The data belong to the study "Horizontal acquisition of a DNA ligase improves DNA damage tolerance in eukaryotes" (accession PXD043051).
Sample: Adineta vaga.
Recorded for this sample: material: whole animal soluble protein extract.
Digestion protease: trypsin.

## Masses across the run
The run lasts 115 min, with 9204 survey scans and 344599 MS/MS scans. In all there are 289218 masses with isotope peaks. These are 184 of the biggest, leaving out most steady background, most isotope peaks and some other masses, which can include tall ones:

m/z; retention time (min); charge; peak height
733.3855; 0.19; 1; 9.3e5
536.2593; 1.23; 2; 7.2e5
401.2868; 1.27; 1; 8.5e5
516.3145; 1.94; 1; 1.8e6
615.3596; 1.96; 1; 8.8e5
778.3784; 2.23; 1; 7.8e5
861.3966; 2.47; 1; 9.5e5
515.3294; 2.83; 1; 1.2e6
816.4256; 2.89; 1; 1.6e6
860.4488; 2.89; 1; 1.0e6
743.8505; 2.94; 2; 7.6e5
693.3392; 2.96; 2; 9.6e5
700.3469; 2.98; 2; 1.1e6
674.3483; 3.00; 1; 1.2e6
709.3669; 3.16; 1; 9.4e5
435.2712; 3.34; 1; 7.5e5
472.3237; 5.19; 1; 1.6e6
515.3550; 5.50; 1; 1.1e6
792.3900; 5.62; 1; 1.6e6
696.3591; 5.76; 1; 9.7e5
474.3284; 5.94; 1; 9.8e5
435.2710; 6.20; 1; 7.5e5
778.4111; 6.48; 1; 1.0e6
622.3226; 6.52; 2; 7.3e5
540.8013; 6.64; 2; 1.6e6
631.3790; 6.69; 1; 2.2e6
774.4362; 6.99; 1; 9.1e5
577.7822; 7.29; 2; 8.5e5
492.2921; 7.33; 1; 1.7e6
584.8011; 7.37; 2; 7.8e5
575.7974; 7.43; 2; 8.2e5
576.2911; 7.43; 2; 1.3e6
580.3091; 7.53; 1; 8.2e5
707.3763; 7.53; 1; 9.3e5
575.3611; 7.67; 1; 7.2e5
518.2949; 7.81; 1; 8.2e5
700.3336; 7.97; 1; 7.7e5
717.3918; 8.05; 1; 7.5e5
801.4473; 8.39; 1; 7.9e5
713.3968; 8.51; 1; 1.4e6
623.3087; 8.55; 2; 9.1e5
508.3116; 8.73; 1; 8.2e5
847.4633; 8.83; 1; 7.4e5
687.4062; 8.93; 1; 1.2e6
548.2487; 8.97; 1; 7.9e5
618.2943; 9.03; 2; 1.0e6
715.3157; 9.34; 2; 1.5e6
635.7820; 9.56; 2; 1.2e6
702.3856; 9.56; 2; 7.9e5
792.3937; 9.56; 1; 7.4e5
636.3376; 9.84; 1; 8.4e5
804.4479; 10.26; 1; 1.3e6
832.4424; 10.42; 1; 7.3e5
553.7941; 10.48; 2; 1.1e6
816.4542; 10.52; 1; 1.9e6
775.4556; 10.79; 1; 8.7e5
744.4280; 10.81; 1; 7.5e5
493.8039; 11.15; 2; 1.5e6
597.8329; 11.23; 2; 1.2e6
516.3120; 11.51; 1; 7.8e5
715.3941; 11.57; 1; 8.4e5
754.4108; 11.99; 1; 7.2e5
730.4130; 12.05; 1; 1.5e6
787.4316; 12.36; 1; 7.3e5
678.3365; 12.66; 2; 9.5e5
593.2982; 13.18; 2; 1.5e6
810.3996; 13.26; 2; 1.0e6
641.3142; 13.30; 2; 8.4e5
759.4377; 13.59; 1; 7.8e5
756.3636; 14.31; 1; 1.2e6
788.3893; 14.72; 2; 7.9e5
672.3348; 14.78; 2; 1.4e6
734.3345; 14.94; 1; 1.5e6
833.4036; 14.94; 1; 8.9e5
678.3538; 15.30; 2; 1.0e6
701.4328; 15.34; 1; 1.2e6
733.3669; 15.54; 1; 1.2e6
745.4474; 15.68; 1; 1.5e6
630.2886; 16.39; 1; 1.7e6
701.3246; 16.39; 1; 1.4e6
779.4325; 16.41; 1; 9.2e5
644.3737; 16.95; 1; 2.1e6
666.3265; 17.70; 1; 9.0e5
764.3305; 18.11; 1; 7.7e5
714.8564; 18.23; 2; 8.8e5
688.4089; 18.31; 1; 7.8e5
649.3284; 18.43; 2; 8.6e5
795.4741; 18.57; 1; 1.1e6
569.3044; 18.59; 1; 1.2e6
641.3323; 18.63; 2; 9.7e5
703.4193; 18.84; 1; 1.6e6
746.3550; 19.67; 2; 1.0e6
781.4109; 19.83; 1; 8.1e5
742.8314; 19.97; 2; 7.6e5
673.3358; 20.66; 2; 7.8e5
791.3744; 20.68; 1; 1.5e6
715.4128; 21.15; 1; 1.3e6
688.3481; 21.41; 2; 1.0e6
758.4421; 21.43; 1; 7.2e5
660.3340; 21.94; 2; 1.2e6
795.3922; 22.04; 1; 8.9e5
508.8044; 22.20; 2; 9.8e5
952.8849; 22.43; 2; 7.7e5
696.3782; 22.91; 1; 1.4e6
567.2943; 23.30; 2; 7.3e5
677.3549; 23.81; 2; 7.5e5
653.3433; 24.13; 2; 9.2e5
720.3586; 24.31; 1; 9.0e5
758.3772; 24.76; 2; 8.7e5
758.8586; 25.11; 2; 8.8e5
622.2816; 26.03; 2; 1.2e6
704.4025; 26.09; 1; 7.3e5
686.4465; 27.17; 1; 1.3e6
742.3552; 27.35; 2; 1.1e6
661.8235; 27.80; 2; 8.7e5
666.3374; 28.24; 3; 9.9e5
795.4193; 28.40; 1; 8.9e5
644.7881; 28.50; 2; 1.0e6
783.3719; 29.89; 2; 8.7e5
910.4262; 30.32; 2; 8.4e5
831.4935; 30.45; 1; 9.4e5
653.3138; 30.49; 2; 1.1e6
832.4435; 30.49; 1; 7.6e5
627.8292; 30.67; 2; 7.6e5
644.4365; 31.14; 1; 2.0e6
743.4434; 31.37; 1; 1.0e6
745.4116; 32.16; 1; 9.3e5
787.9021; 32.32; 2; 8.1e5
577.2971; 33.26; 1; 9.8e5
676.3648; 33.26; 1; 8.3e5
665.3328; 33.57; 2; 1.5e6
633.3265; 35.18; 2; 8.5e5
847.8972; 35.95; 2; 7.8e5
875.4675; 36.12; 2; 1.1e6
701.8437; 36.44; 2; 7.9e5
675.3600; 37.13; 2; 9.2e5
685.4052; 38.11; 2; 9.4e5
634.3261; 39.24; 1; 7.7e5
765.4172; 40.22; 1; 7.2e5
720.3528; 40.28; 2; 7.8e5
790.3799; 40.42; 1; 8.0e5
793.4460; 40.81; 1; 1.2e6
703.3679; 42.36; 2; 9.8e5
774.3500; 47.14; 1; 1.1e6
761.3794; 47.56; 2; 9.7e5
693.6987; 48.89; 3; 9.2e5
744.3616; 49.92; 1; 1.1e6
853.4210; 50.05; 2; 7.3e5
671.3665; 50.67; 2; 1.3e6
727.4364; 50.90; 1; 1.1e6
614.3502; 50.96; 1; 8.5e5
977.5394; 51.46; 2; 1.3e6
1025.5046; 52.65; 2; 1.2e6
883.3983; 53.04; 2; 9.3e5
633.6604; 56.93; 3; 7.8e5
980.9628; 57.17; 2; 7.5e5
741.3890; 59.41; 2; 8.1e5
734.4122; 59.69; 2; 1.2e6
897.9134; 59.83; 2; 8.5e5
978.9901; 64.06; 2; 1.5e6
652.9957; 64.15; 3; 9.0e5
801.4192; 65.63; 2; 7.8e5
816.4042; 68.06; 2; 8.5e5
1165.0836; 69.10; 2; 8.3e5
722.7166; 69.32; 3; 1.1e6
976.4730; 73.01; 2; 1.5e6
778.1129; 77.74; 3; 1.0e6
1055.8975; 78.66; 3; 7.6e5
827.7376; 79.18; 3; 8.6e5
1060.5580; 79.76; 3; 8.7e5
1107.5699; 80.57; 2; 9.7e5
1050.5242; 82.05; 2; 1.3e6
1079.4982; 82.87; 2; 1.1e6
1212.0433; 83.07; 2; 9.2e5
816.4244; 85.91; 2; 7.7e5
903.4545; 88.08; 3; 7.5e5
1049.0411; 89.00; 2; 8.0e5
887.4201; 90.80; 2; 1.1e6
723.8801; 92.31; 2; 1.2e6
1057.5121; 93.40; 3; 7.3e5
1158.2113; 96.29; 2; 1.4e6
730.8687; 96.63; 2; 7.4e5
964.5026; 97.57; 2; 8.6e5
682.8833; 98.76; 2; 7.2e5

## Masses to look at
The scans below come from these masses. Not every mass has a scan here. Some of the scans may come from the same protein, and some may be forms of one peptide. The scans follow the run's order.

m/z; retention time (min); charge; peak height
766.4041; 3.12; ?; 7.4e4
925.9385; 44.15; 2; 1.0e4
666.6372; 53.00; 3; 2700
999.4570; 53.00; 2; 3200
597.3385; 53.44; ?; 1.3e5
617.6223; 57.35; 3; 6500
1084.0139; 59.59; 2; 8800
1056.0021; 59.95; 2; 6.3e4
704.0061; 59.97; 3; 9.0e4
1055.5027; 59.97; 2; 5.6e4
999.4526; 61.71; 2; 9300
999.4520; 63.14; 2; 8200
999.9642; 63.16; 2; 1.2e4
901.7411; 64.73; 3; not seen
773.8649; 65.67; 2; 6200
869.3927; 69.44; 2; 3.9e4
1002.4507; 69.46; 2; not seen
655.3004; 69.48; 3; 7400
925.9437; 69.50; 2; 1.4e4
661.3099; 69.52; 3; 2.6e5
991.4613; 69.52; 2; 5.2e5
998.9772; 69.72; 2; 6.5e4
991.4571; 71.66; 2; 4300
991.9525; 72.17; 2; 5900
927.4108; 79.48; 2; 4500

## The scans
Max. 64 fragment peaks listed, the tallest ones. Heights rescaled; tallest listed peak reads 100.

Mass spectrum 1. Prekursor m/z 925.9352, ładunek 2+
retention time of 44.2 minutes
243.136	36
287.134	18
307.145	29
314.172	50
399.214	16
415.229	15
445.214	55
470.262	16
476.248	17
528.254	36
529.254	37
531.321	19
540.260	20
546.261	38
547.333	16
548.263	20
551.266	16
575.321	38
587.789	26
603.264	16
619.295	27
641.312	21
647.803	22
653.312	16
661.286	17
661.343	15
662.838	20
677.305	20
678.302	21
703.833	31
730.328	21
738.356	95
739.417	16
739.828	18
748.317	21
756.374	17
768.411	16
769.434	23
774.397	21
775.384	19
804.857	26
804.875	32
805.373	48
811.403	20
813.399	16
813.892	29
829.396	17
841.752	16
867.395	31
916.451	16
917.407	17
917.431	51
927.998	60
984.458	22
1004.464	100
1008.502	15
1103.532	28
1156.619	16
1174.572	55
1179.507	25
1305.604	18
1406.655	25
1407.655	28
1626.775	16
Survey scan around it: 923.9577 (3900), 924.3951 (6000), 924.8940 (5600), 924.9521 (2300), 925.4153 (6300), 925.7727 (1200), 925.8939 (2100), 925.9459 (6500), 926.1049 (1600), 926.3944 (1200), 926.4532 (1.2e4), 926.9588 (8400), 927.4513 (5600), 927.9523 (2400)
Assignments:
243.136 b_2
307.145 y_2
314.172 b_3
445.214 b_4
528.254 b_5-H2O
546.261 b_5
587.789 y_10 2+
653.312 y_11 2+
677.305 b_6
703.833 y_12 2+
730.328 b_7-H2O
738.356 y_6
804.875 y_14 2+
805.373 y_14 2+ isotope
829.396 b_8-H2O
867.395 y_7
917.431 parent-NH3 2+
984.458 b_9
1004.464 y_8
1103.532 y_9
1174.572 y_10
1305.604 y_11
1406.655 y_12
1407.655 y_12 isotope
Possible identities:
  LEAMTMAVHEGNIFC[Carbamidomethyl]K - very strong, 99%

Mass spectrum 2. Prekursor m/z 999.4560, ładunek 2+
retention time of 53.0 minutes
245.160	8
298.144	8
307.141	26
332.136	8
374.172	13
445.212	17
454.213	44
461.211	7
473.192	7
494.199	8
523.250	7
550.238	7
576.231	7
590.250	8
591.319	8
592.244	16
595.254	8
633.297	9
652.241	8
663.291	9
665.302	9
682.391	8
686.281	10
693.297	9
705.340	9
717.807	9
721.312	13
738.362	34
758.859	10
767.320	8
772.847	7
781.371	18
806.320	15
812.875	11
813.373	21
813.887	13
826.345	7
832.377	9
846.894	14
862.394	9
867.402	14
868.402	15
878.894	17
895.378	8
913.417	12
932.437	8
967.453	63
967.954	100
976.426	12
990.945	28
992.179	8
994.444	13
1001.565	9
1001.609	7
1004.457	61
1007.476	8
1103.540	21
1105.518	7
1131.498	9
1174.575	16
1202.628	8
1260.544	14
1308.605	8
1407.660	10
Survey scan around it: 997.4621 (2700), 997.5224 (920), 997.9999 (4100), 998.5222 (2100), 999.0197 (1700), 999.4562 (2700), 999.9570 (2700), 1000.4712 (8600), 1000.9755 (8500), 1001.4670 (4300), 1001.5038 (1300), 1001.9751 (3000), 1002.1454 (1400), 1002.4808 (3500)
Against scan 1, the neutral mass is about 147.04 Da heavier. The peaks in common include that scan's y_2, y_6, y_7, y_8, y_9 and y_10. Moved by the same mass: that scan's b_4 to 592.244 (b_5 here), b_5 to 693.297 (b_6 here), b_9 to 1131.498 (b_10 here).
Assignments:
307.141 y_2
374.172 b_3
445.212 b_4
454.213 y_3
461.211 internal LEAM[Oxidation]
592.244 b_5
665.302 a_6
693.297 b_6
738.362 y_6
772.847 b_14 2+
806.320 b_7-H2O
812.875 y_14 2+
813.373 y_14 2+ isotope
867.402 y_7
868.402 y_7 isotope
895.378 b_8
967.453 parent-CH4SO 2+
967.954 parent-CH4SO 2+ isotope
976.426 b_9-H2O
990.945 parent-NH3 2+
994.444 b_9
1004.457 y_8
1103.540 y_9
1131.498 b_10
1174.575 y_10
1260.544 b_11
Possible identities:
  MLEAM[Oxidation]TMAVHEGNIFC[Carbamidomethyl]K - strong, 95%

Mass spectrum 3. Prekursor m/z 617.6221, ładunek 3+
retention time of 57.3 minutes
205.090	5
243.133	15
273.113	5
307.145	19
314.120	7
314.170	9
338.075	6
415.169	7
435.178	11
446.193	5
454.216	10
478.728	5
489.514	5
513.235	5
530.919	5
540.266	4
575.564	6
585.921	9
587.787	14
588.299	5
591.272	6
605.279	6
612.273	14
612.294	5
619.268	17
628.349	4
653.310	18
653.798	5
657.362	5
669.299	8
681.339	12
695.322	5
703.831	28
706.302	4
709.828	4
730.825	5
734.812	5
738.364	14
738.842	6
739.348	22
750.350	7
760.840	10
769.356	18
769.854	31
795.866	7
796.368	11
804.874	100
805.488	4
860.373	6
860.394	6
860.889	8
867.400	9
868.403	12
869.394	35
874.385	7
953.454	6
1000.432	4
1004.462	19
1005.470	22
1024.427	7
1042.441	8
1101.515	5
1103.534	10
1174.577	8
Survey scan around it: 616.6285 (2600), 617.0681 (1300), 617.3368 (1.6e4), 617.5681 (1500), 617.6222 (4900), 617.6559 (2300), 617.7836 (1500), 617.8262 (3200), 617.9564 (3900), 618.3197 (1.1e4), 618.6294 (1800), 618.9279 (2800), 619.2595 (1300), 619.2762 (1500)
Same neutral mass as scan 1, at another charge, but 13 min later. Recurring here: that scan's y_7, y_8, y_9, y_10, y_10 2+, y_11 2+, y_12 2+ and y_14 2+.
Assignments:
243.133 b_2
307.145 y_2
314.170 b_3
435.178 internal AMTM
454.216 y_3
513.235 y_13 3+
587.787 y_10 2+
653.310 y_11 2+
681.339 y_5
695.322 y_12-NH3 2+
703.831 y_12 2+
738.364 y_6
760.840 y_13-NH3 2+
769.356 y_13 2+
769.854 y_13 2+ isotope
795.866 y_14-H2O 2+
796.368 y_14-NH3 2+
804.874 y_14 2+
860.394 y_15-H2O 2+
860.889 y_15-NH3 2+
867.400 y_7
869.394 y_15 2+
1004.462 y_8
1005.470 y_8 isotope
1103.534 y_9
1174.577 y_10
Possible identities:
  LEAMTMAVHEGNIFC[Carbamidomethyl]K - very strong, 99%

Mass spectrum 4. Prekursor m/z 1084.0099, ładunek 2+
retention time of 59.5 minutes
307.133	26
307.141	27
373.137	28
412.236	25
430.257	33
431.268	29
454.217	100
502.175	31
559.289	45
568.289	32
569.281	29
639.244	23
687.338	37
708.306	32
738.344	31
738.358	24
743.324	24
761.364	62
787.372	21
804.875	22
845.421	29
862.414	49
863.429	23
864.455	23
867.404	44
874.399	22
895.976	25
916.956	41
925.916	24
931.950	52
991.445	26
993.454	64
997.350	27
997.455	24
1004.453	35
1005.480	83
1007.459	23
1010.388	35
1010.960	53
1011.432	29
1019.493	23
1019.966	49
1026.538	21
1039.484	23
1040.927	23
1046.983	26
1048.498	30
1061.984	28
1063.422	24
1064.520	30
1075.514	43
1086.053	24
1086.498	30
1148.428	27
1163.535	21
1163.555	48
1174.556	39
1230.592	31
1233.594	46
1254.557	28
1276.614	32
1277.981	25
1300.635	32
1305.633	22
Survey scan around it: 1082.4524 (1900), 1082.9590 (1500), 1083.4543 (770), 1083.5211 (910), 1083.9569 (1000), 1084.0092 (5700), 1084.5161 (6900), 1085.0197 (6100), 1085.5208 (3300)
Compared with scan 1, this peptide measures about 316.15 Da heavier. Recurring here: scan 1's y_2, y_6, y_7, y_8, y_10, y_11 and y_14 2+. Shifted by that mass: scan 1's b_2 to 559.289 (b_4 here), b_4 to 761.364 (b_6 here), b_5 to 862.414 (b_7 here), b_6 to 993.454 (b_8 here), b_9 to 1300.635 (b_11 here).
Assignments:
307.141 y_2
412.236 b_3-H2O
454.217 y_3
559.289 b_4
738.358 y_6
761.364 b_6
804.875 y_14 2+
862.414 b_7
867.404 y_7
925.916 y_16 2+
991.445 y_17 2+
993.454 b_8
1004.453 y_8
1010.960 b_17 2+
1075.514 parent-NH3 2+
1086.498 y_9-NH3
1163.555 b_10
1174.556 y_10
1300.635 b_11
1305.633 y_11
Possible identities:
  K[Carbamidomethyl]MLEAMTMAVHEGNIFC[Carbamidomethyl]K - weak, 60%
  KM[Carbamidomethyl]LEAMTMAVHEGNIFC[Carbamidomethyl]K - very weak, 15%
The peaks do not settle the modification site.

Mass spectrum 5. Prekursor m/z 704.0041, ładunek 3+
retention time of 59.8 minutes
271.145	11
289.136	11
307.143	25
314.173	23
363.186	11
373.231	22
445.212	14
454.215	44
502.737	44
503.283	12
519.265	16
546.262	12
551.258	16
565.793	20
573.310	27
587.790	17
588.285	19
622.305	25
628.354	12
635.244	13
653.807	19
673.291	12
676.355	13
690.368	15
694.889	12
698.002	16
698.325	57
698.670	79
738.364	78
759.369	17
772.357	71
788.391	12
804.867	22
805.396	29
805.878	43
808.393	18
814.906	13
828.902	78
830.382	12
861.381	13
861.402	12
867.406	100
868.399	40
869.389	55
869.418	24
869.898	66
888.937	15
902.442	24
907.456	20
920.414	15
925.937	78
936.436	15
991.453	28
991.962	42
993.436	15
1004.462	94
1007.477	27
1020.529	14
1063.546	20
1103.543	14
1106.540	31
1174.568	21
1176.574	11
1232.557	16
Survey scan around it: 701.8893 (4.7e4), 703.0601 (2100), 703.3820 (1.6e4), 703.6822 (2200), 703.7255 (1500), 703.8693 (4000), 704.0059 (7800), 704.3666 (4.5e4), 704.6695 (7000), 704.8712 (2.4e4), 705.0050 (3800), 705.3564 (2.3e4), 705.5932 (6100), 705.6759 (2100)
Relative to scan 1, the neutral mass is about 259.13 Da heavier. Shared peaks include that scan's y_2, y_6, y_7, y_8, y_9, y_10, y_10 2+ and y_14 2+. Moved by the same mass: that scan's b_3 to 573.310 (b_5 here), b_5 to 805.396 (b_7 here), b_6 to 936.436 (b_8 here).
Assignments:
289.136 y_2-H2O
307.143 y_2
314.173 internal LEA
373.231 b_3
445.212 internal MLEA
454.215 y_3
502.737 y_8 2+
573.310 b_5
587.790 y_10 2+
622.305 b_11 2+
698.002 parent-H2O 3+
698.325 parent-NH3 3+
738.364 y_6
772.357 b_14 2+
804.867 y_14 2+
805.396 b_7
828.902 b_15 2+
867.406 y_7
869.389 y_15 2+
869.898 y_15 2+ isotope
902.442 b_16 2+
925.937 y_16 2+
936.436 b_8
991.453 y_17 2+
991.962 y_17 2+ isotope
1004.462 y_8
1007.477 b_9
1103.543 y_9
1106.540 b_10
1174.568 y_10
Possible identities:
  KMLEAMTMAVHEGNIFC[Carbamidomethyl]K - very strong, 99%

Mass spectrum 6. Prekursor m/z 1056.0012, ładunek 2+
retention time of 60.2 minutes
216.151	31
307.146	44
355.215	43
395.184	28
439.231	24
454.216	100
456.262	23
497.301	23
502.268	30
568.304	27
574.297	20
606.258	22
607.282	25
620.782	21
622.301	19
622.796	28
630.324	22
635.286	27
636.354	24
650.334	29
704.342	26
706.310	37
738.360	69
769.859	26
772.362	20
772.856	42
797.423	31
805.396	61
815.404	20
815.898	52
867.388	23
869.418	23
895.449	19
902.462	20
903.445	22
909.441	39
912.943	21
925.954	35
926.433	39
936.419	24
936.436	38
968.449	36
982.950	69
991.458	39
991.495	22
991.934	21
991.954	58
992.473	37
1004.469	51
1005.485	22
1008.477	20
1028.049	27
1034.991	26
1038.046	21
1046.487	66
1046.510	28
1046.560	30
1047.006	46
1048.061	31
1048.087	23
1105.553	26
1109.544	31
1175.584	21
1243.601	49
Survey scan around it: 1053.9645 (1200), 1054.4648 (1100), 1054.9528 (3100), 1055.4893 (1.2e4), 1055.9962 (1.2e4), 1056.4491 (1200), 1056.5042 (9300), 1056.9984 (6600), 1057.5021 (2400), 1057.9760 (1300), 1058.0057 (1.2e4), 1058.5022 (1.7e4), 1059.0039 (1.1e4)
Assignments:
307.146 y_2
355.215 b_3-H2O
454.216 y_3
502.268 b_4
622.301 b_11 2+
704.342 b_6
738.360 y_6
772.362 b_14 2+
805.396 b_7
867.388 y_7
936.436 b_8
982.950 y_17-NH3 2+
991.458 y_17 2+
991.954 y_17 2+ isotope
1004.469 y_8
1046.487 parent-H2O 2+
1047.006 parent-NH3 2+
1243.601 b_11
Possible identities:
  KMLEAMTMAVHEGNIFC[Carbamidomethyl]K with an M+1 precursor - strong, 85%

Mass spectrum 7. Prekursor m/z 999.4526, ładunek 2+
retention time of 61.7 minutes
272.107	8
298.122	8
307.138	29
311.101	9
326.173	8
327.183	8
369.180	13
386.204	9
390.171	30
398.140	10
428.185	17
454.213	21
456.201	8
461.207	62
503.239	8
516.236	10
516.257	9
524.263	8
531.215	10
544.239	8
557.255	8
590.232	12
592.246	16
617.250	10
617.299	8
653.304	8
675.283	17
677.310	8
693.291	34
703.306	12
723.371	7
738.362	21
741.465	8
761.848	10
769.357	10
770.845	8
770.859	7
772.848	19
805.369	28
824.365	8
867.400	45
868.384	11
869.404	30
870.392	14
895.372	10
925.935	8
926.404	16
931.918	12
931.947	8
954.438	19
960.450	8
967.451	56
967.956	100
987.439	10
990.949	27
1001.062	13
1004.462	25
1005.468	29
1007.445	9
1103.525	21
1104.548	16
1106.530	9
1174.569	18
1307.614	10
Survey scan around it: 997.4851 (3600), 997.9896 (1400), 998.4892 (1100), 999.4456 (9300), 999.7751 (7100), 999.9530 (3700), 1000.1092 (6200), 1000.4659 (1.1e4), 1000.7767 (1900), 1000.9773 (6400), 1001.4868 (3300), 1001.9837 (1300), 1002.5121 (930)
Same precursor as scan 2, but 9 min later. A modification may sit on another residue here, which would move the fragments between the two sites. The peaks in common include scan 2's b_14 2+, y_2, y_3, y_6, y_7, y_8, y_9 and y_10.
Assignments:
307.138 y_2
326.173 b_3-CH4SO
390.171 b_3
454.213 y_3
461.207 b_4
557.255 b_10-H2O 2+
592.246 b_5
653.304 y_11 2+
675.283 b_6-H2O
693.291 b_6
738.362 y_6
769.357 y_13 2+
772.848 b_14 2+
867.400 y_7
869.404 y_15 2+
895.372 b_8
925.935 y_16 2+
926.404 b_16 2+
967.451 parent-CH4SO 2+
967.956 parent-CH4SO 2+ isotope
987.439 y_8-NH3
990.949 parent-NH3 2+
1004.462 y_8
1005.468 y_8 isotope
1103.525 y_9
1174.569 y_10
Possible identities:
  M[Oxidation]LEAMTMAVHEGNIFC[Carbamidomethyl]K - very strong, 99%

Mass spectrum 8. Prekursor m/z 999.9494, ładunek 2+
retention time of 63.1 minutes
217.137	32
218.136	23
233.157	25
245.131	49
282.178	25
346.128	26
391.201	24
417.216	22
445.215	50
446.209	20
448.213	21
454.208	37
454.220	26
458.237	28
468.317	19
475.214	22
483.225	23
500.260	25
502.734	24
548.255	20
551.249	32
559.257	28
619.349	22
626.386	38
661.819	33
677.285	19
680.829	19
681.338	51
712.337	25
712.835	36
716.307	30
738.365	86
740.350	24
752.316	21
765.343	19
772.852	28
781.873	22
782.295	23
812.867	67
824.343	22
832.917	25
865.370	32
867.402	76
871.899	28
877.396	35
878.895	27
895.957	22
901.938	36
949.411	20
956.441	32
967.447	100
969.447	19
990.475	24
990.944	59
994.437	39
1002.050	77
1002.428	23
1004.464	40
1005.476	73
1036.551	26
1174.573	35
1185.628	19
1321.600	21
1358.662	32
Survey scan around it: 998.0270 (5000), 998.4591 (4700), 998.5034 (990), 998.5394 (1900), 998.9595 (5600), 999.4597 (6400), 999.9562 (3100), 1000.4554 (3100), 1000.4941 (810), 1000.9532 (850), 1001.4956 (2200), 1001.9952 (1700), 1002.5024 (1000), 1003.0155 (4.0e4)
Assignments:
217.137 a_2
245.131 b_2
417.216 a_4
445.215 b_4
454.208 y_3
502.734 y_8 2+
681.338 y_5
716.307 b_13 2+
738.365 y_6
772.852 b_14 2+
812.867 y_14 2+
824.343 b_7
867.402 y_7
877.396 y_15 2+
967.447 parent-CH4SO 2+
990.944 parent-NH3 2+
994.437 b_9
1004.464 y_8
1005.476 y_8 isotope
1174.573 y_10
1321.600 y_11
Possible identities:
  MLEAMTM[Oxidation]AVHEGNIFC[Carbamidomethyl]K with an M+1 precursor - strong, 90%

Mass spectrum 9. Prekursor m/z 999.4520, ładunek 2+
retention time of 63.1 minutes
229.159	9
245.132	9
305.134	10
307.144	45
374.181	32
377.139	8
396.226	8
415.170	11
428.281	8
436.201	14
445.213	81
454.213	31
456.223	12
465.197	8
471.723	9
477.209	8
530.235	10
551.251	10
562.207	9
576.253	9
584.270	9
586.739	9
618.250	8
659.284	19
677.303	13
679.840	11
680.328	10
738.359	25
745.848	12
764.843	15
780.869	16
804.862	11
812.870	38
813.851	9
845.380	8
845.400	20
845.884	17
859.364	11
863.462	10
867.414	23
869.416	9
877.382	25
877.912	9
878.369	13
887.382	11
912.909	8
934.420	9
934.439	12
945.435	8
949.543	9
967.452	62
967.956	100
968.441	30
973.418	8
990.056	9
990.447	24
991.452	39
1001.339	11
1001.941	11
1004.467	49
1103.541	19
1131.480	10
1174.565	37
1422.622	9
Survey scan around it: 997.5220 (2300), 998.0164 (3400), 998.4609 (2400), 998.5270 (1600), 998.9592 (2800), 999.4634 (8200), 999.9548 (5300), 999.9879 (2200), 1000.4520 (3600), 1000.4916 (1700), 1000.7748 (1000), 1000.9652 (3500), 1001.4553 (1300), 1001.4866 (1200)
Same precursor as scan 7. A modification may sit on another residue here, which would move the fragments between the two sites. The peaks in common include scan 7's y_2, y_3, y_6, y_7, y_8, y_9 and y_10.
Assignments:
245.132 b_2
307.144 y_2
374.181 b_3
436.201 y_3-H2O
445.213 b_4
454.213 y_3
576.253 b_5
659.284 b_12 2+
677.303 b_6
738.359 y_6
780.869 y_14-CH4SO 2+
812.870 y_14 2+
867.414 y_7
877.382 y_15 2+
967.452 parent-CH4SO 2+
967.956 parent-CH4SO 2+ isotope
990.447 parent-H2O 2+
1004.467 y_8
1103.541 y_9
1131.480 b_10
1174.565 y_10
Possible identities:
  MLEAMTM[Oxidation]AVHEGNIFC[Carbamidomethyl]K - very strong, 98%

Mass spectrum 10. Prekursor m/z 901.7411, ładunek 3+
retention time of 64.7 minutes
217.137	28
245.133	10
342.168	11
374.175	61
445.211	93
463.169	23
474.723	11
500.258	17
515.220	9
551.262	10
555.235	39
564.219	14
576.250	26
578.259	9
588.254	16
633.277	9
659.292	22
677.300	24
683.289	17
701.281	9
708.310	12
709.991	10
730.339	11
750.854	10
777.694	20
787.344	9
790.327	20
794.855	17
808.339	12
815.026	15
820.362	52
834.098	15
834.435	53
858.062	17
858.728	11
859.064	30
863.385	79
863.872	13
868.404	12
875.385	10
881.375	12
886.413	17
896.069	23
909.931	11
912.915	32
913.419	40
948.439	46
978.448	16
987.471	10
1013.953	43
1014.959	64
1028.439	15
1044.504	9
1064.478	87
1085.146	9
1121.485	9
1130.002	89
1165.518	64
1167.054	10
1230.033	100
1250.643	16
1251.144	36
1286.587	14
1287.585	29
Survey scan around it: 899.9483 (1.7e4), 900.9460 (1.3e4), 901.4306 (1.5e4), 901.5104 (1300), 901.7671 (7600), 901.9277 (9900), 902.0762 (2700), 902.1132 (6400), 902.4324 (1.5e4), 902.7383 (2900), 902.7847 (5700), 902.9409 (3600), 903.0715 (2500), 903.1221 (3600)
Against scan 2, this peptide measures about 705.30 Da heavier. The peaks in common include scan 2's b_3 and b_4. Shifted by that mass, divided by the ion's charge: that scan's y_14 2+ to 1165.518 (y_19 2+ here).
Assignments:
217.137 a_2
245.133 b_2
374.175 b_3
445.211 b_4
555.235 y_4
576.250 b_5
588.254 y_8 2+
659.292 b_6-H2O
677.300 b_6
683.289 y_5
708.310 b_13 2+
730.339 y_11 2+
790.327 b_7-H2O
794.855 y_12 2+
808.339 b_7
820.362 y_20 3+
858.062 y_21 3+
863.385 y_13 2+
868.404 y_6
896.069 parent-NH3 3+
912.915 y_14 2+
913.419 y_14 2+ isotope
948.439 y_15 2+
978.448 b_9
1013.953 y_16 2+
1028.439 y_7
1064.478 y_17 2+
1121.485 y_18-NH3 2+
1130.002 y_18 2+
1165.518 y_19 2+
1230.033 y_20 2+
1286.587 y_21 2+
Possible identities:
  MLEAMTMAVHEGNIFC[Carbamidomethyl]K[Carbamidomethyl]QC[Carbamidomethyl]YGR - strong, 90%

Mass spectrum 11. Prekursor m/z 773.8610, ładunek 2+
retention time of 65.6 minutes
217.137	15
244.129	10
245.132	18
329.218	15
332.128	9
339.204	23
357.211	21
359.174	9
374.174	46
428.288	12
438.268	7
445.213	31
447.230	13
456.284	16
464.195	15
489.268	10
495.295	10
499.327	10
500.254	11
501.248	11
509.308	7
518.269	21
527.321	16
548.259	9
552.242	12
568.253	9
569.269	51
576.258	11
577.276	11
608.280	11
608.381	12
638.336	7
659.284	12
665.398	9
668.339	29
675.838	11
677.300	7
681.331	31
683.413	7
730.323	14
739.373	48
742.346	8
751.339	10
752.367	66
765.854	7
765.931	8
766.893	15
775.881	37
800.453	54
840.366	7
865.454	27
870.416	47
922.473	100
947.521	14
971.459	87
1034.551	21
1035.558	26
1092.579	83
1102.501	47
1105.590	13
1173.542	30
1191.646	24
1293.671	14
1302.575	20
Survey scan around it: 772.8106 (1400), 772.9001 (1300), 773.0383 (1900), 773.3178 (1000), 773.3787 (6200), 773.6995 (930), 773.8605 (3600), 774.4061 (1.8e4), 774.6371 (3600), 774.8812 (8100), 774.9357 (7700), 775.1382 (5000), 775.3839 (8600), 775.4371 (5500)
Against scan 10, the neutral mass is about 1156.49 Da lighter. Recurring here: scan 10's b_2, b_3, b_4, b_5 and b_6.
Assignments:
217.137 a_2
245.132 b_2
332.128 internal EAM
374.174 b_3
445.213 b_4
548.259 a_5
552.242 y_5-NH3
569.269 y_5
576.258 b_5
659.284 b_6-H2O
668.339 y_6
677.300 b_6
739.373 y_7
870.416 y_8
971.459 y_9
1102.501 y_10
1173.542 y_11
1302.575 y_12
Possible identities:
  MLEAMTMAVHEGNI - very strong, 99%

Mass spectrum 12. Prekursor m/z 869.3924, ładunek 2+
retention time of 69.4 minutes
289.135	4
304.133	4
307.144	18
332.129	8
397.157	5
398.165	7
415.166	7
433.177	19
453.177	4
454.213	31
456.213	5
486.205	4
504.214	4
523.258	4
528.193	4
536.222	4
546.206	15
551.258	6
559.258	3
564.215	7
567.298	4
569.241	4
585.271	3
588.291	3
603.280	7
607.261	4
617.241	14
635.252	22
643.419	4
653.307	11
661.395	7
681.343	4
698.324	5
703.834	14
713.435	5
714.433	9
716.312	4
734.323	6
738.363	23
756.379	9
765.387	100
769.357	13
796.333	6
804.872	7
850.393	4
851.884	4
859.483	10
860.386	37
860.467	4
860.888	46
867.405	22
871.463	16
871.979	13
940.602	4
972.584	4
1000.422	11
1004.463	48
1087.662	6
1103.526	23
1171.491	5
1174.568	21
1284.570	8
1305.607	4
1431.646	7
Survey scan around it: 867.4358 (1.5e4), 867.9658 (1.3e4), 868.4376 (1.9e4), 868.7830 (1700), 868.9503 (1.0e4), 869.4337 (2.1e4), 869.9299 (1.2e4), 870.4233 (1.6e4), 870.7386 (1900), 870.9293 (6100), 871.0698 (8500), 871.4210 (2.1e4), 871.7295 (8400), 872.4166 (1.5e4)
Relative to scan 3, the neutral mass is about 113.07 Da lighter. Shared peaks include scan 3's y_7, y_8, y_9, y_10, y_11 2+, y_12 2+, y_13 2+ and y_14 2+.
Assignments:
289.135 y_2-H2O
304.133 a_3
307.144 y_2
332.129 b_3
415.166 b_4-H2O
433.177 b_4
454.213 y_3
536.222 a_5
546.206 b_5-H2O
564.215 b_5
567.298 y_4
607.261 a_6
617.241 b_6-H2O
635.252 b_6
653.307 y_11 2+
681.343 y_5
703.834 y_12 2+
734.323 b_7
738.363 y_6
769.357 y_13 2+
796.333 b_14 2+
804.872 y_14 2+
860.386 parent-H2O 2+
860.888 parent-NH3 2+
867.405 y_7
1000.422 b_9
1004.463 y_8
1103.526 y_9
1171.491 b_11
1174.568 y_10
1284.570 b_12
1305.607 y_11
1431.646 b_13
Possible identities:
  EAMTMAVHEGNIFC[Carbamidomethyl]K - very strong, 99%

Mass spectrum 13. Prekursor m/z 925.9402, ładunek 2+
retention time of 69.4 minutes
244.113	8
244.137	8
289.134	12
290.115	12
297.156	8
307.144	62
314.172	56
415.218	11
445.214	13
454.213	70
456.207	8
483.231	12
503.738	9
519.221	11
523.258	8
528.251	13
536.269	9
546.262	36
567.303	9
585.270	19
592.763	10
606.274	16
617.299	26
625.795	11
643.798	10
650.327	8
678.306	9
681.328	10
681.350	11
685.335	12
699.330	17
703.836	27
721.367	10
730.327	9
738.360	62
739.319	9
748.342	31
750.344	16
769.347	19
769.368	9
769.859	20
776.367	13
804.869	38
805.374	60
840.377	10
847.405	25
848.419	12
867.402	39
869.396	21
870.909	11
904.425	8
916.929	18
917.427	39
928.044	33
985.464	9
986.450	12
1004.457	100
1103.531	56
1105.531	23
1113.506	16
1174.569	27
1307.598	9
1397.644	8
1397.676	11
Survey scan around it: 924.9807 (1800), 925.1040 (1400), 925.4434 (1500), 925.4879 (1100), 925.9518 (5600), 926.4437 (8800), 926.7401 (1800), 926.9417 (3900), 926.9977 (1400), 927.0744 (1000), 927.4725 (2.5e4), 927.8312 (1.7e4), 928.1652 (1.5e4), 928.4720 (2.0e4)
Same precursor as scan 1, but 25 min later. Recurring here: scan 1's y_2, y_6, y_7, y_8, y_9, y_10, y_12 2+ and y_14 2+.
Assignments:
289.134 y_2-H2O
290.115 y_2-NH3
307.144 y_2
314.172 b_3
445.214 b_4
454.213 y_3
528.251 b_5-H2O
546.262 b_5
567.303 y_4
681.328 y_5
699.330 b_13 2+
703.836 y_12 2+
730.327 b_7-H2O
738.360 y_6
748.342 b_7
769.347 y_13 2+
804.869 y_14 2+
805.374 y_14 2+ isotope
847.405 b_8
867.402 y_7
869.396 y_15 2+
916.929 parent-H2O 2+
917.427 parent-NH3 2+
986.450 y_8-H2O
1004.457 y_8
1103.531 y_9
1113.506 b_10
1174.569 y_10
1397.644 b_13
Possible identities:
  LEAMTMAVHEGNIFC[Carbamidomethyl]K - very strong, 99%

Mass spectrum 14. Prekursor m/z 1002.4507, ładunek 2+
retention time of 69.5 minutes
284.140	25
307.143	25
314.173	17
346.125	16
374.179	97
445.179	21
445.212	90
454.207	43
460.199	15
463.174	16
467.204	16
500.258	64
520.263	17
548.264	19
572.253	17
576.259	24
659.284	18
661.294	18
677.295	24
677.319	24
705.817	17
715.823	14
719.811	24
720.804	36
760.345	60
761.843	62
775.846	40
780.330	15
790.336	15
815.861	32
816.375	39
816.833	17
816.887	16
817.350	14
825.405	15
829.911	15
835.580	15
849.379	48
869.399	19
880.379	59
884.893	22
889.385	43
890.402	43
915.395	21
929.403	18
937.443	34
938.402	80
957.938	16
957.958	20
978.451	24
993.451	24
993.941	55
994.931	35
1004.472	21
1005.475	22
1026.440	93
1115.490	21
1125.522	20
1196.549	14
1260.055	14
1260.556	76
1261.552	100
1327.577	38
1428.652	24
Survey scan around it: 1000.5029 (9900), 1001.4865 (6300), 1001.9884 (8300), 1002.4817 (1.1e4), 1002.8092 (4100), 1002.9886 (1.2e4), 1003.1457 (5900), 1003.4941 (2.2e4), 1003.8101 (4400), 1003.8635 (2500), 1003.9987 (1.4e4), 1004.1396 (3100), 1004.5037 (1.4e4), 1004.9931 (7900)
Against scan 2, this peptide measures about 5.99 Da heavier. Recurring here: that scan's b_3, b_4, y_2 and y_3. Moved by the same mass, divided by the ion's charge: scan 2's b_14 2+ to 775.846, y_14 2+ to 815.861.
Assignments:
307.143 y_2
314.173 internal LEA
374.179 b_3
445.179 internal VHE[Cation:Na]G
445.212 b_4
454.207 y_3
576.259 b_5
659.284 b_6-H2O
677.295 b_6
705.817 y_12-H2O 2+
775.846 b_14 2+
780.330 y_13 2+
790.336 b_7-H2O
815.861 y_14 2+
849.379 b_15 2+
880.379 y_15 2+
889.385 y_7
929.403 b_16 2+
978.451 b_9
993.451 parent-H2O 2+
993.941 parent-NH3 2+
1026.440 y_8
1115.490 b_10
1125.522 y_9
1196.549 y_10
1327.577 y_11
1428.652 y_12
Possible identities:
  MLEAMTMAVHEGNIFC[Carbamidomethyl]K, carrying a sodium ion in place of a proton (+21.982 Da) at an undetermined site - strong, 90%

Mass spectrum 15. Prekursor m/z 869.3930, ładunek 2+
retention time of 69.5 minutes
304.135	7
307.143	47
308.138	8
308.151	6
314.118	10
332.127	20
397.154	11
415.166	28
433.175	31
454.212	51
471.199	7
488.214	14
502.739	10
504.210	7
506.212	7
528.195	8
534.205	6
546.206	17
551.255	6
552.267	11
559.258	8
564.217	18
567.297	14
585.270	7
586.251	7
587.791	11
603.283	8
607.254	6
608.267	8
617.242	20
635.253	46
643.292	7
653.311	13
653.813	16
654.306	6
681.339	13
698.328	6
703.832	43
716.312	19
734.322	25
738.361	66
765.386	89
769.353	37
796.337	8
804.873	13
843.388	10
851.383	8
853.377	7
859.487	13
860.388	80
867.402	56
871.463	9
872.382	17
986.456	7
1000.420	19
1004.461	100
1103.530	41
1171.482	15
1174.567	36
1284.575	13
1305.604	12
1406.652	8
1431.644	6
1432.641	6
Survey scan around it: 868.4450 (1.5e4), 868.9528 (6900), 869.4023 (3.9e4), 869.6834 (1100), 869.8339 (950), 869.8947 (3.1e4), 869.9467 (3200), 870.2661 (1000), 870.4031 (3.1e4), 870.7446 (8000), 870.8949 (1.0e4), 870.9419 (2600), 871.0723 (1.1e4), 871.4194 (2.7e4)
Same precursor as scan 12 and at about the same time. Shared peaks include scan 12's y_8, y_9, y_10, y_11, y_11 2+, y_12 2+, y_13 2+ and y_14 2+.
Assignments:
304.135 a_3
307.143 y_2
314.118 b_3-H2O
332.127 b_3
415.166 b_4-H2O
433.175 b_4
454.212 y_3
502.739 y_8 2+
546.206 b_5-H2O
552.267 y_9 2+
564.217 b_5
567.297 y_4
586.251 b_11 2+
587.791 y_10 2+
607.254 a_6
617.242 b_6-H2O
635.253 b_6
653.311 y_11 2+
653.813 y_11 2+ isotope
681.339 y_5
703.832 y_12 2+
734.322 b_7
738.361 y_6
769.353 y_13 2+
796.337 b_14 2+
804.873 y_14 2+
853.377 b_8-H2O
860.388 parent-H2O 2+
867.402 y_7
986.456 y_8-H2O
1000.420 b_9
1004.461 y_8
1103.530 y_9
1171.482 b_11
1174.567 y_10
1284.575 b_12
1305.604 y_11
1406.652 y_12
1431.644 b_13
1432.641 b_13 isotope
Possible identities:
  EAMTMAVHEGNIFC[Carbamidomethyl]K - very strong, 99%

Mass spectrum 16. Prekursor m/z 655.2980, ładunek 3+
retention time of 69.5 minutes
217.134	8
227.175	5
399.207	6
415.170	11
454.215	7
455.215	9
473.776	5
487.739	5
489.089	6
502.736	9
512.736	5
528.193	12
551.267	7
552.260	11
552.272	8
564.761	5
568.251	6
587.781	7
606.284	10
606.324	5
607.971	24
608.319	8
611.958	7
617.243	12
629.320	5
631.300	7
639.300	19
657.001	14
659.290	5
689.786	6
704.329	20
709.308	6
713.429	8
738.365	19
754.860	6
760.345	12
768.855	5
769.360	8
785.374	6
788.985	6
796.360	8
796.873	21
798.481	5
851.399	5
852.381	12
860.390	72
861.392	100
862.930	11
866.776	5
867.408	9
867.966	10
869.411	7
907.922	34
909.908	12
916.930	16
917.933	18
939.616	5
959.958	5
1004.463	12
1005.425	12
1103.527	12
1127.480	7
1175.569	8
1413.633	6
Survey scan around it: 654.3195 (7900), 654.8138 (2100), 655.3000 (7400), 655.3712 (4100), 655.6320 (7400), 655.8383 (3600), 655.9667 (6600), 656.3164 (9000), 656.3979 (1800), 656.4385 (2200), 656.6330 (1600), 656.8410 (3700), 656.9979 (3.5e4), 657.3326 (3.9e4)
Compared with scan 9, the neutral mass is about 34.02 Da lighter. Recurring here: scan 9's y_3, y_6, y_7, y_8 and y_9. Moved by the same mass, divided by the ion's charge: that scan's y_15 2+ to 860.390.
Assignments:
217.134 a_2
454.215 y_3
502.736 y_8 2+
552.272 y_9 2+
587.781 y_10 2+
631.300 a_6
659.290 b_6
738.365 y_6
760.345 y_13 2+
860.390 y_15 2+
867.408 y_7
907.922 y_16-H2O 2+
916.930 y_16 2+
1004.463 y_8
1103.527 y_9
Possible identities:
  MLEAMT[Dehydrated]MAVHEGNIFC[Carbamidomethyl]K - moderate, 70%
  MLE[Dehydrated]AMTMAVHEGNIFC[Carbamidomethyl]K - very weak, 15%
The peaks do not settle the modification site.

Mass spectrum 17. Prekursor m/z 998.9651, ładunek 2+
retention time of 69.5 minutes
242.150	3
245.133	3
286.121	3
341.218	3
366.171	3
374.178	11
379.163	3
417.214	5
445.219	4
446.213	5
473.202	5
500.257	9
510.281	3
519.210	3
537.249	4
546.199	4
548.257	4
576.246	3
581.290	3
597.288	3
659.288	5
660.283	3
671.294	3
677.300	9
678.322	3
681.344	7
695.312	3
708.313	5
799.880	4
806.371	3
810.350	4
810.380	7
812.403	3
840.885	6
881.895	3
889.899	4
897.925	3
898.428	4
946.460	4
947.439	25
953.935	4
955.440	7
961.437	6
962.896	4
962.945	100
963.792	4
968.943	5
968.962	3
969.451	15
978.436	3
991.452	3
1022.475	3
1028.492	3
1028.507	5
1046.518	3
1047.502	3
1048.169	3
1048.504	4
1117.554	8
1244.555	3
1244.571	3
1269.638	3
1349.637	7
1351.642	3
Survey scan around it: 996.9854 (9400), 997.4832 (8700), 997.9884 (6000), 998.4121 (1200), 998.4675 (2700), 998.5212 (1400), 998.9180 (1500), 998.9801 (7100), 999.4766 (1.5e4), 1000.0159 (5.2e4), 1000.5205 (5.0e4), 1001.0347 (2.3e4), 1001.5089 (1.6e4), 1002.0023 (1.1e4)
Assignments: no assignments
Possible identities: not identified

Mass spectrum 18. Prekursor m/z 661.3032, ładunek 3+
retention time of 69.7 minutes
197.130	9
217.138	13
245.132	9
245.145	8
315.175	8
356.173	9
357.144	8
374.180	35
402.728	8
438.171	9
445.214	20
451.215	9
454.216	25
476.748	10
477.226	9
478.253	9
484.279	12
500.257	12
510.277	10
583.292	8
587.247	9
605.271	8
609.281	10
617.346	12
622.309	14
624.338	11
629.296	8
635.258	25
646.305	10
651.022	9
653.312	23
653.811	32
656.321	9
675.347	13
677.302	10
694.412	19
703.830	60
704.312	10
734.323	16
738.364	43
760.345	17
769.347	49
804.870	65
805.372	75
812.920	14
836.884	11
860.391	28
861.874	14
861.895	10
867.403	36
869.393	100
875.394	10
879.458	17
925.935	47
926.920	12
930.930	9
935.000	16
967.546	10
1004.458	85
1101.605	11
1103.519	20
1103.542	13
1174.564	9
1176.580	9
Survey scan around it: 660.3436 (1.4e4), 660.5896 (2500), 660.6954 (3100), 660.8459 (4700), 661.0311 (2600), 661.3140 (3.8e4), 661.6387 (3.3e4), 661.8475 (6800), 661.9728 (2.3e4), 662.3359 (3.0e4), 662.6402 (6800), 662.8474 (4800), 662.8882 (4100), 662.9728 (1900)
Compared with scan 9, the neutral mass is about 16.00 Da lighter. Recurring here: scan 9's b_4, b_6, y_3, y_6, y_7, y_8, y_9 and y_10. Shifted by that mass, divided by the ion's charge: scan 9's y_14 2+ to 804.870, y_15 2+ to 869.393.
Assignments:
217.138 a_2
245.132 b_2
374.180 b_3
438.171 internal HEGN
445.214 b_4
454.216 y_3
653.312 y_11 2+
653.811 y_11 2+ isotope
677.302 b_6
703.830 y_12 2+
738.364 y_6
760.345 y_13-H2O 2+
769.347 y_13 2+
804.870 y_14 2+
805.372 y_14 2+ isotope
860.391 y_15-H2O 2+
867.403 y_7
869.393 y_15 2+
925.935 y_16 2+
1004.458 y_8
1103.542 y_9
1174.564 y_10
Possible identities:
  MLEAMTMAVHEGNIFC[Carbamidomethyl]K - very strong, 99%

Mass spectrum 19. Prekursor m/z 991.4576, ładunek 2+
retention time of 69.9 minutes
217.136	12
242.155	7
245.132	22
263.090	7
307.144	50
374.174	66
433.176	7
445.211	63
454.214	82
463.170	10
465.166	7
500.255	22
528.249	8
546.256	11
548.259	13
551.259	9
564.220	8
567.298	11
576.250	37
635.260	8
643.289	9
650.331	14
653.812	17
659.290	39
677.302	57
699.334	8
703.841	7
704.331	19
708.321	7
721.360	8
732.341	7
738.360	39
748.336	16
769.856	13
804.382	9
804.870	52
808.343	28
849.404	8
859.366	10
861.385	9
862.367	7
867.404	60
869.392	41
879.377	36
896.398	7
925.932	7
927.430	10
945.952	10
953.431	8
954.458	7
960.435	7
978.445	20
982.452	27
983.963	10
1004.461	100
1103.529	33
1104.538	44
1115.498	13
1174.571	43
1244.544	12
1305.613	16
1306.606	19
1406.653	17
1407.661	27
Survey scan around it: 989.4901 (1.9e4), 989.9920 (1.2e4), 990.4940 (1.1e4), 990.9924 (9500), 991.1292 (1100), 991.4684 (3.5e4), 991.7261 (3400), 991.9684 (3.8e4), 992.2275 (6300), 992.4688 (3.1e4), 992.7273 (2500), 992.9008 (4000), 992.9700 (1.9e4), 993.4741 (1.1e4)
The same neutral mass as scan 18, at another charge and at about the same time. The peaks in common include scan 18's y_6, y_7, y_8, y_9, y_10, y_14 2+, y_15 2+ and y_16 2+.
Assignments:
217.136 a_2
245.132 b_2
307.144 y_2
374.174 b_3
433.176 internal EAMT
445.211 b_4
454.214 y_3
548.259 a_5
567.298 y_4
576.250 b_5
659.290 b_6-H2O
677.302 b_6
738.360 y_6
804.870 y_14 2+
808.343 b_7
867.404 y_7
869.392 y_15 2+
879.377 b_8
925.932 y_16 2+
960.435 b_9-H2O
978.445 b_9
982.452 parent-H2O 2+
1004.461 y_8
1103.529 y_9
1104.538 y_9 isotope
1115.498 b_10
1174.571 y_10
1244.544 b_11
1305.613 y_11
1306.606 y_11 isotope
1406.653 y_12
1407.661 y_12 isotope
Possible identities:
  MLEAMTMAVHEGNIFC[Carbamidomethyl]K - very strong, 99%

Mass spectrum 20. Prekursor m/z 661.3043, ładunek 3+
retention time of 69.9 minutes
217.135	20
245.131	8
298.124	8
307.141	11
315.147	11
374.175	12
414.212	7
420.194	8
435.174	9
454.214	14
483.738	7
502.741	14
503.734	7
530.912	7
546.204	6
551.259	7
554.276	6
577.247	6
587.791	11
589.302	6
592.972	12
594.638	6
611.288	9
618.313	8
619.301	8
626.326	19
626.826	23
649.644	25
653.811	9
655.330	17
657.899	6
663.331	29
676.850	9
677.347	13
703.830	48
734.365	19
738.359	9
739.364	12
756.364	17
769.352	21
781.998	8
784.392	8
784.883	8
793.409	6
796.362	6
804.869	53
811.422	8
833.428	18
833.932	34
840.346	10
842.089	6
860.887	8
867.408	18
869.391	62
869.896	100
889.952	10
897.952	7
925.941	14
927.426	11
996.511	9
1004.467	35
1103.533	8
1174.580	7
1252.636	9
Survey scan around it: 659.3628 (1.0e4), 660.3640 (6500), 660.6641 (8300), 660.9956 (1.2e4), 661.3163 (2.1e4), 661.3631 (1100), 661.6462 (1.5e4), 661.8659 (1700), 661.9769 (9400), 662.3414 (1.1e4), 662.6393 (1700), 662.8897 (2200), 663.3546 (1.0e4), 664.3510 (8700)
Same precursor as scan 18 and at about the same time. Recurring here: scan 18's y_8, y_9, y_10, y_12 2+, y_13 2+, y_14 2+, y_15 2+ and y_16 2+.
Assignments:
217.135 a_2
245.131 b_2
307.141 y_2
374.175 b_3
435.174 internal AMTM
454.214 y_3
502.741 y_8 2+
587.791 y_10 2+
703.830 y_12 2+
738.359 y_6
769.352 y_13 2+
796.362 y_14-NH3 2+
804.869 y_14 2+
860.887 y_15-NH3 2+
867.408 y_7
869.391 y_15 2+
869.896 y_15 2+ isotope
925.941 y_16 2+
1004.467 y_8
1103.533 y_9
1174.580 y_10
Possible identities:
  MLEAMTMAVHEGNIFC[Carbamidomethyl]K - very strong, 99%
Apparently also in the isolation window: WQVVDTPGILDHSLEDR/3 at m/z 660.66, with b_2 315.147, b_3 414.212, y_5 619.301, y_6 756.364, b_9 996.511

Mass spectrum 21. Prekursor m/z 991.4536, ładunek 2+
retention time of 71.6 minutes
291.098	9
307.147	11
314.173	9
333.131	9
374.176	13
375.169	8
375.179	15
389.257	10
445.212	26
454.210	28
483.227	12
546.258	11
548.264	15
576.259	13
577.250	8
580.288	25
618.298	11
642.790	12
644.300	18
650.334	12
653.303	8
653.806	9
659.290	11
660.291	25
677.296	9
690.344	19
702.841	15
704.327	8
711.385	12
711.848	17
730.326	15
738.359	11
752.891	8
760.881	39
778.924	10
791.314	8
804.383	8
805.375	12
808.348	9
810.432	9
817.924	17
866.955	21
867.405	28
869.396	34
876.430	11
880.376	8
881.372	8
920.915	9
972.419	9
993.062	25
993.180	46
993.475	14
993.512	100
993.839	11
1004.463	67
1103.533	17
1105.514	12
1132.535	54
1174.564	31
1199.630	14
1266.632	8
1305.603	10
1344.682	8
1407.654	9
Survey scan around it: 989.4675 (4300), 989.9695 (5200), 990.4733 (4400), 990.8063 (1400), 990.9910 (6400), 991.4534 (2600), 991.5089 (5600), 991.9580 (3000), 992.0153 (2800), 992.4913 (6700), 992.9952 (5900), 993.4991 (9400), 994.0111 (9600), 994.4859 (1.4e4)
Same neutral mass as scan 20, at another charge, but 2 min later. Recurring here: scan 20's y_2, y_3, y_6, y_7, y_8, y_9, y_10 and y_15 2+.
Assignments:
307.147 y_2
314.173 internal LEA
374.176 b_3
445.212 b_4
454.210 y_3
576.259 b_5
644.300 y_11-H2O 2+
653.303 y_11 2+
653.806 y_11 2+ isotope
659.290 b_6-H2O
677.296 b_6
738.359 y_6
808.348 b_7
867.405 y_7
869.396 y_15 2+
1004.463 y_8
1103.533 y_9
1174.564 y_10
1305.603 y_11
Possible identities:
  MLEAMTMAVHEGNIFC[Carbamidomethyl]K - very strong, 99%

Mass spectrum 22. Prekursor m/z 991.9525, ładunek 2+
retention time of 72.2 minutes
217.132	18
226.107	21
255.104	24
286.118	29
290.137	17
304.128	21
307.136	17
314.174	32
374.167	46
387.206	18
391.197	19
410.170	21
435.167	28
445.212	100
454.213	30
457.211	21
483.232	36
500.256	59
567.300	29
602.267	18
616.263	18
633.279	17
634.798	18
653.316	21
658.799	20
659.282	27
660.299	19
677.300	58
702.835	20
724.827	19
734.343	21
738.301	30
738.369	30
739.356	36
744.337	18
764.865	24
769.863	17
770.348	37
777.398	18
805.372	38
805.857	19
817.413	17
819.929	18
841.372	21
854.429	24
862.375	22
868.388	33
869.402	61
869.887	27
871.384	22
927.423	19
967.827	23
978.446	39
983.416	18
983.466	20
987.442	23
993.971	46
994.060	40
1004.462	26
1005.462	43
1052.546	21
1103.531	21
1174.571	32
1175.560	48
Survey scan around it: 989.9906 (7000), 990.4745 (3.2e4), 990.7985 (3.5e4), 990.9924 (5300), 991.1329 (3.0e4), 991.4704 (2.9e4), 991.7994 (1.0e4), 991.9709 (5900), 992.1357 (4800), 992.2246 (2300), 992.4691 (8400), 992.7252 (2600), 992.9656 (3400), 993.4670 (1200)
Assignments:
314.174 internal LEA
445.212 b_4
454.213 y_3
567.300 y_4
659.282 b_6-H2O
677.300 b_6
739.356 y_6
805.372 y_14 2+
868.388 y_7
869.887 y_15 2+
978.446 b_9
983.416 parent-NH3 2+
987.442 y_8-H2O
1005.462 y_8
1175.560 y_10
Possible identities:
  MLEAMTMAVHEGDIFC[Carbamidomethyl]K - very strong, 99%

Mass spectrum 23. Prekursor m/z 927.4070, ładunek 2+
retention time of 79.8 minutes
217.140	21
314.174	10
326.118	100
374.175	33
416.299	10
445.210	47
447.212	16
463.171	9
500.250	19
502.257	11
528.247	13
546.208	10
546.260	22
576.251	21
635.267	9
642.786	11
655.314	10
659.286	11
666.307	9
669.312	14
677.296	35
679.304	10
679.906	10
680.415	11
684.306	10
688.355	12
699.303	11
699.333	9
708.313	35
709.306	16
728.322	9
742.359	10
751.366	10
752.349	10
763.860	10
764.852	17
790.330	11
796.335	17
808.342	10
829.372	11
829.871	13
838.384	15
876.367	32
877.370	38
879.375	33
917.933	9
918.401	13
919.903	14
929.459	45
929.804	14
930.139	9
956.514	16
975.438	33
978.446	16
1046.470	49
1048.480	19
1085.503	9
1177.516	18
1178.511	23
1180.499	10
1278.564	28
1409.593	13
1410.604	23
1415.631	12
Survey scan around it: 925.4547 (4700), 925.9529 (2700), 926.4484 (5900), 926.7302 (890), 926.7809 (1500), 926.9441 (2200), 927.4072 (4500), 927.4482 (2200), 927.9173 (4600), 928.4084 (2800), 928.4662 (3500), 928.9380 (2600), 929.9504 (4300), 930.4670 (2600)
Compared with scan 18, the neutral mass is about 128.09 Da lighter. The peaks in common include that scan's b_3, b_4 and b_6. Shifted by that mass: scan 18's y_8 to 876.367 (y_7 here), y_9 to 975.438 (y_8 here), y_10 to 1046.470 (y_9 here).
Assignments:
217.140 a_2
314.174 internal LEA
326.118 y_2
374.175 b_3
445.210 b_4
576.251 b_5
659.286 b_6-H2O
677.296 b_6
699.303 b_13-H2O 2+
708.313 b_13 2+
764.852 b_14 2+
790.330 b_7-H2O
796.335 y_14-H2O 2+
808.342 b_7
829.372 b_15-H2O 2+
829.871 b_15-NH3 2+
838.384 b_15 2+
876.367 y_7
879.375 b_8
918.401 parent-H2O 2+
975.438 y_8
978.446 b_9
1046.470 y_9
1177.516 y_10
1178.511 y_10 isotope
1278.564 y_11
1409.593 y_12
1410.604 y_12 isotope
1415.631 b_13
Possible identities:
  MLEAMTMAVHEGNIFC[Carbamidomethyl] - very strong, 99%

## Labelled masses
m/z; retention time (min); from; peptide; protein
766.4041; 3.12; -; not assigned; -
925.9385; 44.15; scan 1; LEAMTMAVHEGNIFC[Carbamidomethyl]K; LIM zinc-binding domain-containing protein (A0A814SZD4)
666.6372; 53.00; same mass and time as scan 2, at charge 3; MLEAM[Oxidation]TMAVHEGNIFC[Carbamidomethyl]K; LIM zinc-binding domain-containing protein (A0A814SZD4)
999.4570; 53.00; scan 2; MLEAM[Oxidation]TMAVHEGNIFC[Carbamidomethyl]K; LIM zinc-binding domain-containing protein (A0A814SZD4)
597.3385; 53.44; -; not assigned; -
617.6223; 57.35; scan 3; LEAMTMAVHEGNIFC[Carbamidomethyl]K; LIM zinc-binding domain-containing protein (A0A814SZD4)
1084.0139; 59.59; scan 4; K[Carbamidomethyl]MLEAMTMAVHEGNIFC[Carbamidomethyl]K (uncertain); LIM zinc-binding domain-containing protein (A0A814SZD4), if the peptide is right
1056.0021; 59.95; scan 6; KMLEAMTMAVHEGNIFC[Carbamidomethyl]K with an M+1 precursor; LIM zinc-binding domain-containing protein (A0A814SZD4)
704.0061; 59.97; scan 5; KMLEAMTMAVHEGNIFC[Carbamidomethyl]K; LIM zinc-binding domain-containing protein (A0A814SZD4)
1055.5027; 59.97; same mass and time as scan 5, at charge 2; KMLEAMTMAVHEGNIFC[Carbamidomethyl]K; LIM zinc-binding domain-containing protein (A0A814SZD4)
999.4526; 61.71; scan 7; M[Oxidation]LEAMTMAVHEGNIFC[Carbamidomethyl]K; LIM zinc-binding domain-containing protein (A0A814SZD4)
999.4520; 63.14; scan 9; MLEAMTM[Oxidation]AVHEGNIFC[Carbamidomethyl]K; LIM zinc-binding domain-containing protein (A0A814SZD4)
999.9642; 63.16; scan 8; MLEAMTM[Oxidation]AVHEGNIFC[Carbamidomethyl]K with an M+1 precursor; LIM zinc-binding domain-containing protein (A0A814SZD4)
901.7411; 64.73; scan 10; MLEAMTMAVHEGNIFC[Carbamidomethyl]K[Carbamidomethyl]QC[Carbamidomethyl]YGR; LIM zinc-binding domain-containing protein (A0A814SZD4)
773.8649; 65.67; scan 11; MLEAMTMAVHEGNI; LIM zinc-binding domain-containing protein (A0A814SZD4)
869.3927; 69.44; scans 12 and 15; EAMTMAVHEGNIFC[Carbamidomethyl]K; LIM zinc-binding domain-containing protein (A0A814SZD4)
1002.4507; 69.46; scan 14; MLEAMTMAVHEGNIFC[Carbamidomethyl]K + a sodium ion in place of a proton (+21.982 Da) (site open); LIM zinc-binding domain-containing protein (A0A814SZD4)
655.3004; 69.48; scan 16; MLEAMT[Dehydrated]MAVHEGNIFC[Carbamidomethyl]K (site uncertain); LIM zinc-binding domain-containing protein (A0A814SZD4)
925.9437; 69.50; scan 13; LEAMTMAVHEGNIFC[Carbamidomethyl]K; LIM zinc-binding domain-containing protein (A0A814SZD4)
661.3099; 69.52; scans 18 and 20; MLEAMTMAVHEGNIFC[Carbamidomethyl]K; LIM zinc-binding domain-containing protein (A0A814SZD4)
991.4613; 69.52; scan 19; MLEAMTMAVHEGNIFC[Carbamidomethyl]K; LIM zinc-binding domain-containing protein (A0A814SZD4)
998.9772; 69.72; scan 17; not assigned; -
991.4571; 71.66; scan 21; MLEAMTMAVHEGNIFC[Carbamidomethyl]K; LIM zinc-binding domain-containing protein (A0A814SZD4)
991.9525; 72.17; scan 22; MLEAMTMAVHEGDIFC[Carbamidomethyl]K; LIM zinc-binding domain-containing protein (A0A814SZD4) (or a close relative)
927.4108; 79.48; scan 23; MLEAMTMAVHEGNIFC[Carbamidomethyl]; LIM zinc-binding domain-containing protein (A0A814SZD4)

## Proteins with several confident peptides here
- Scans 1, 2, 3, 5, 6, 7, 8, 9, 10, 11, 12, 13, 14, 15, 16, 18, 19, 20, 21, 22 and 23: 8 peptides of LIM zinc-binding domain-containing protein (EDS130_LOCUS13310, A0A814SZD4, Adineta ricciae). These scans cover residues 43-65 of its 114 residues. 1 of the peptides could also come from a close relative. Scan 4 may belong here too.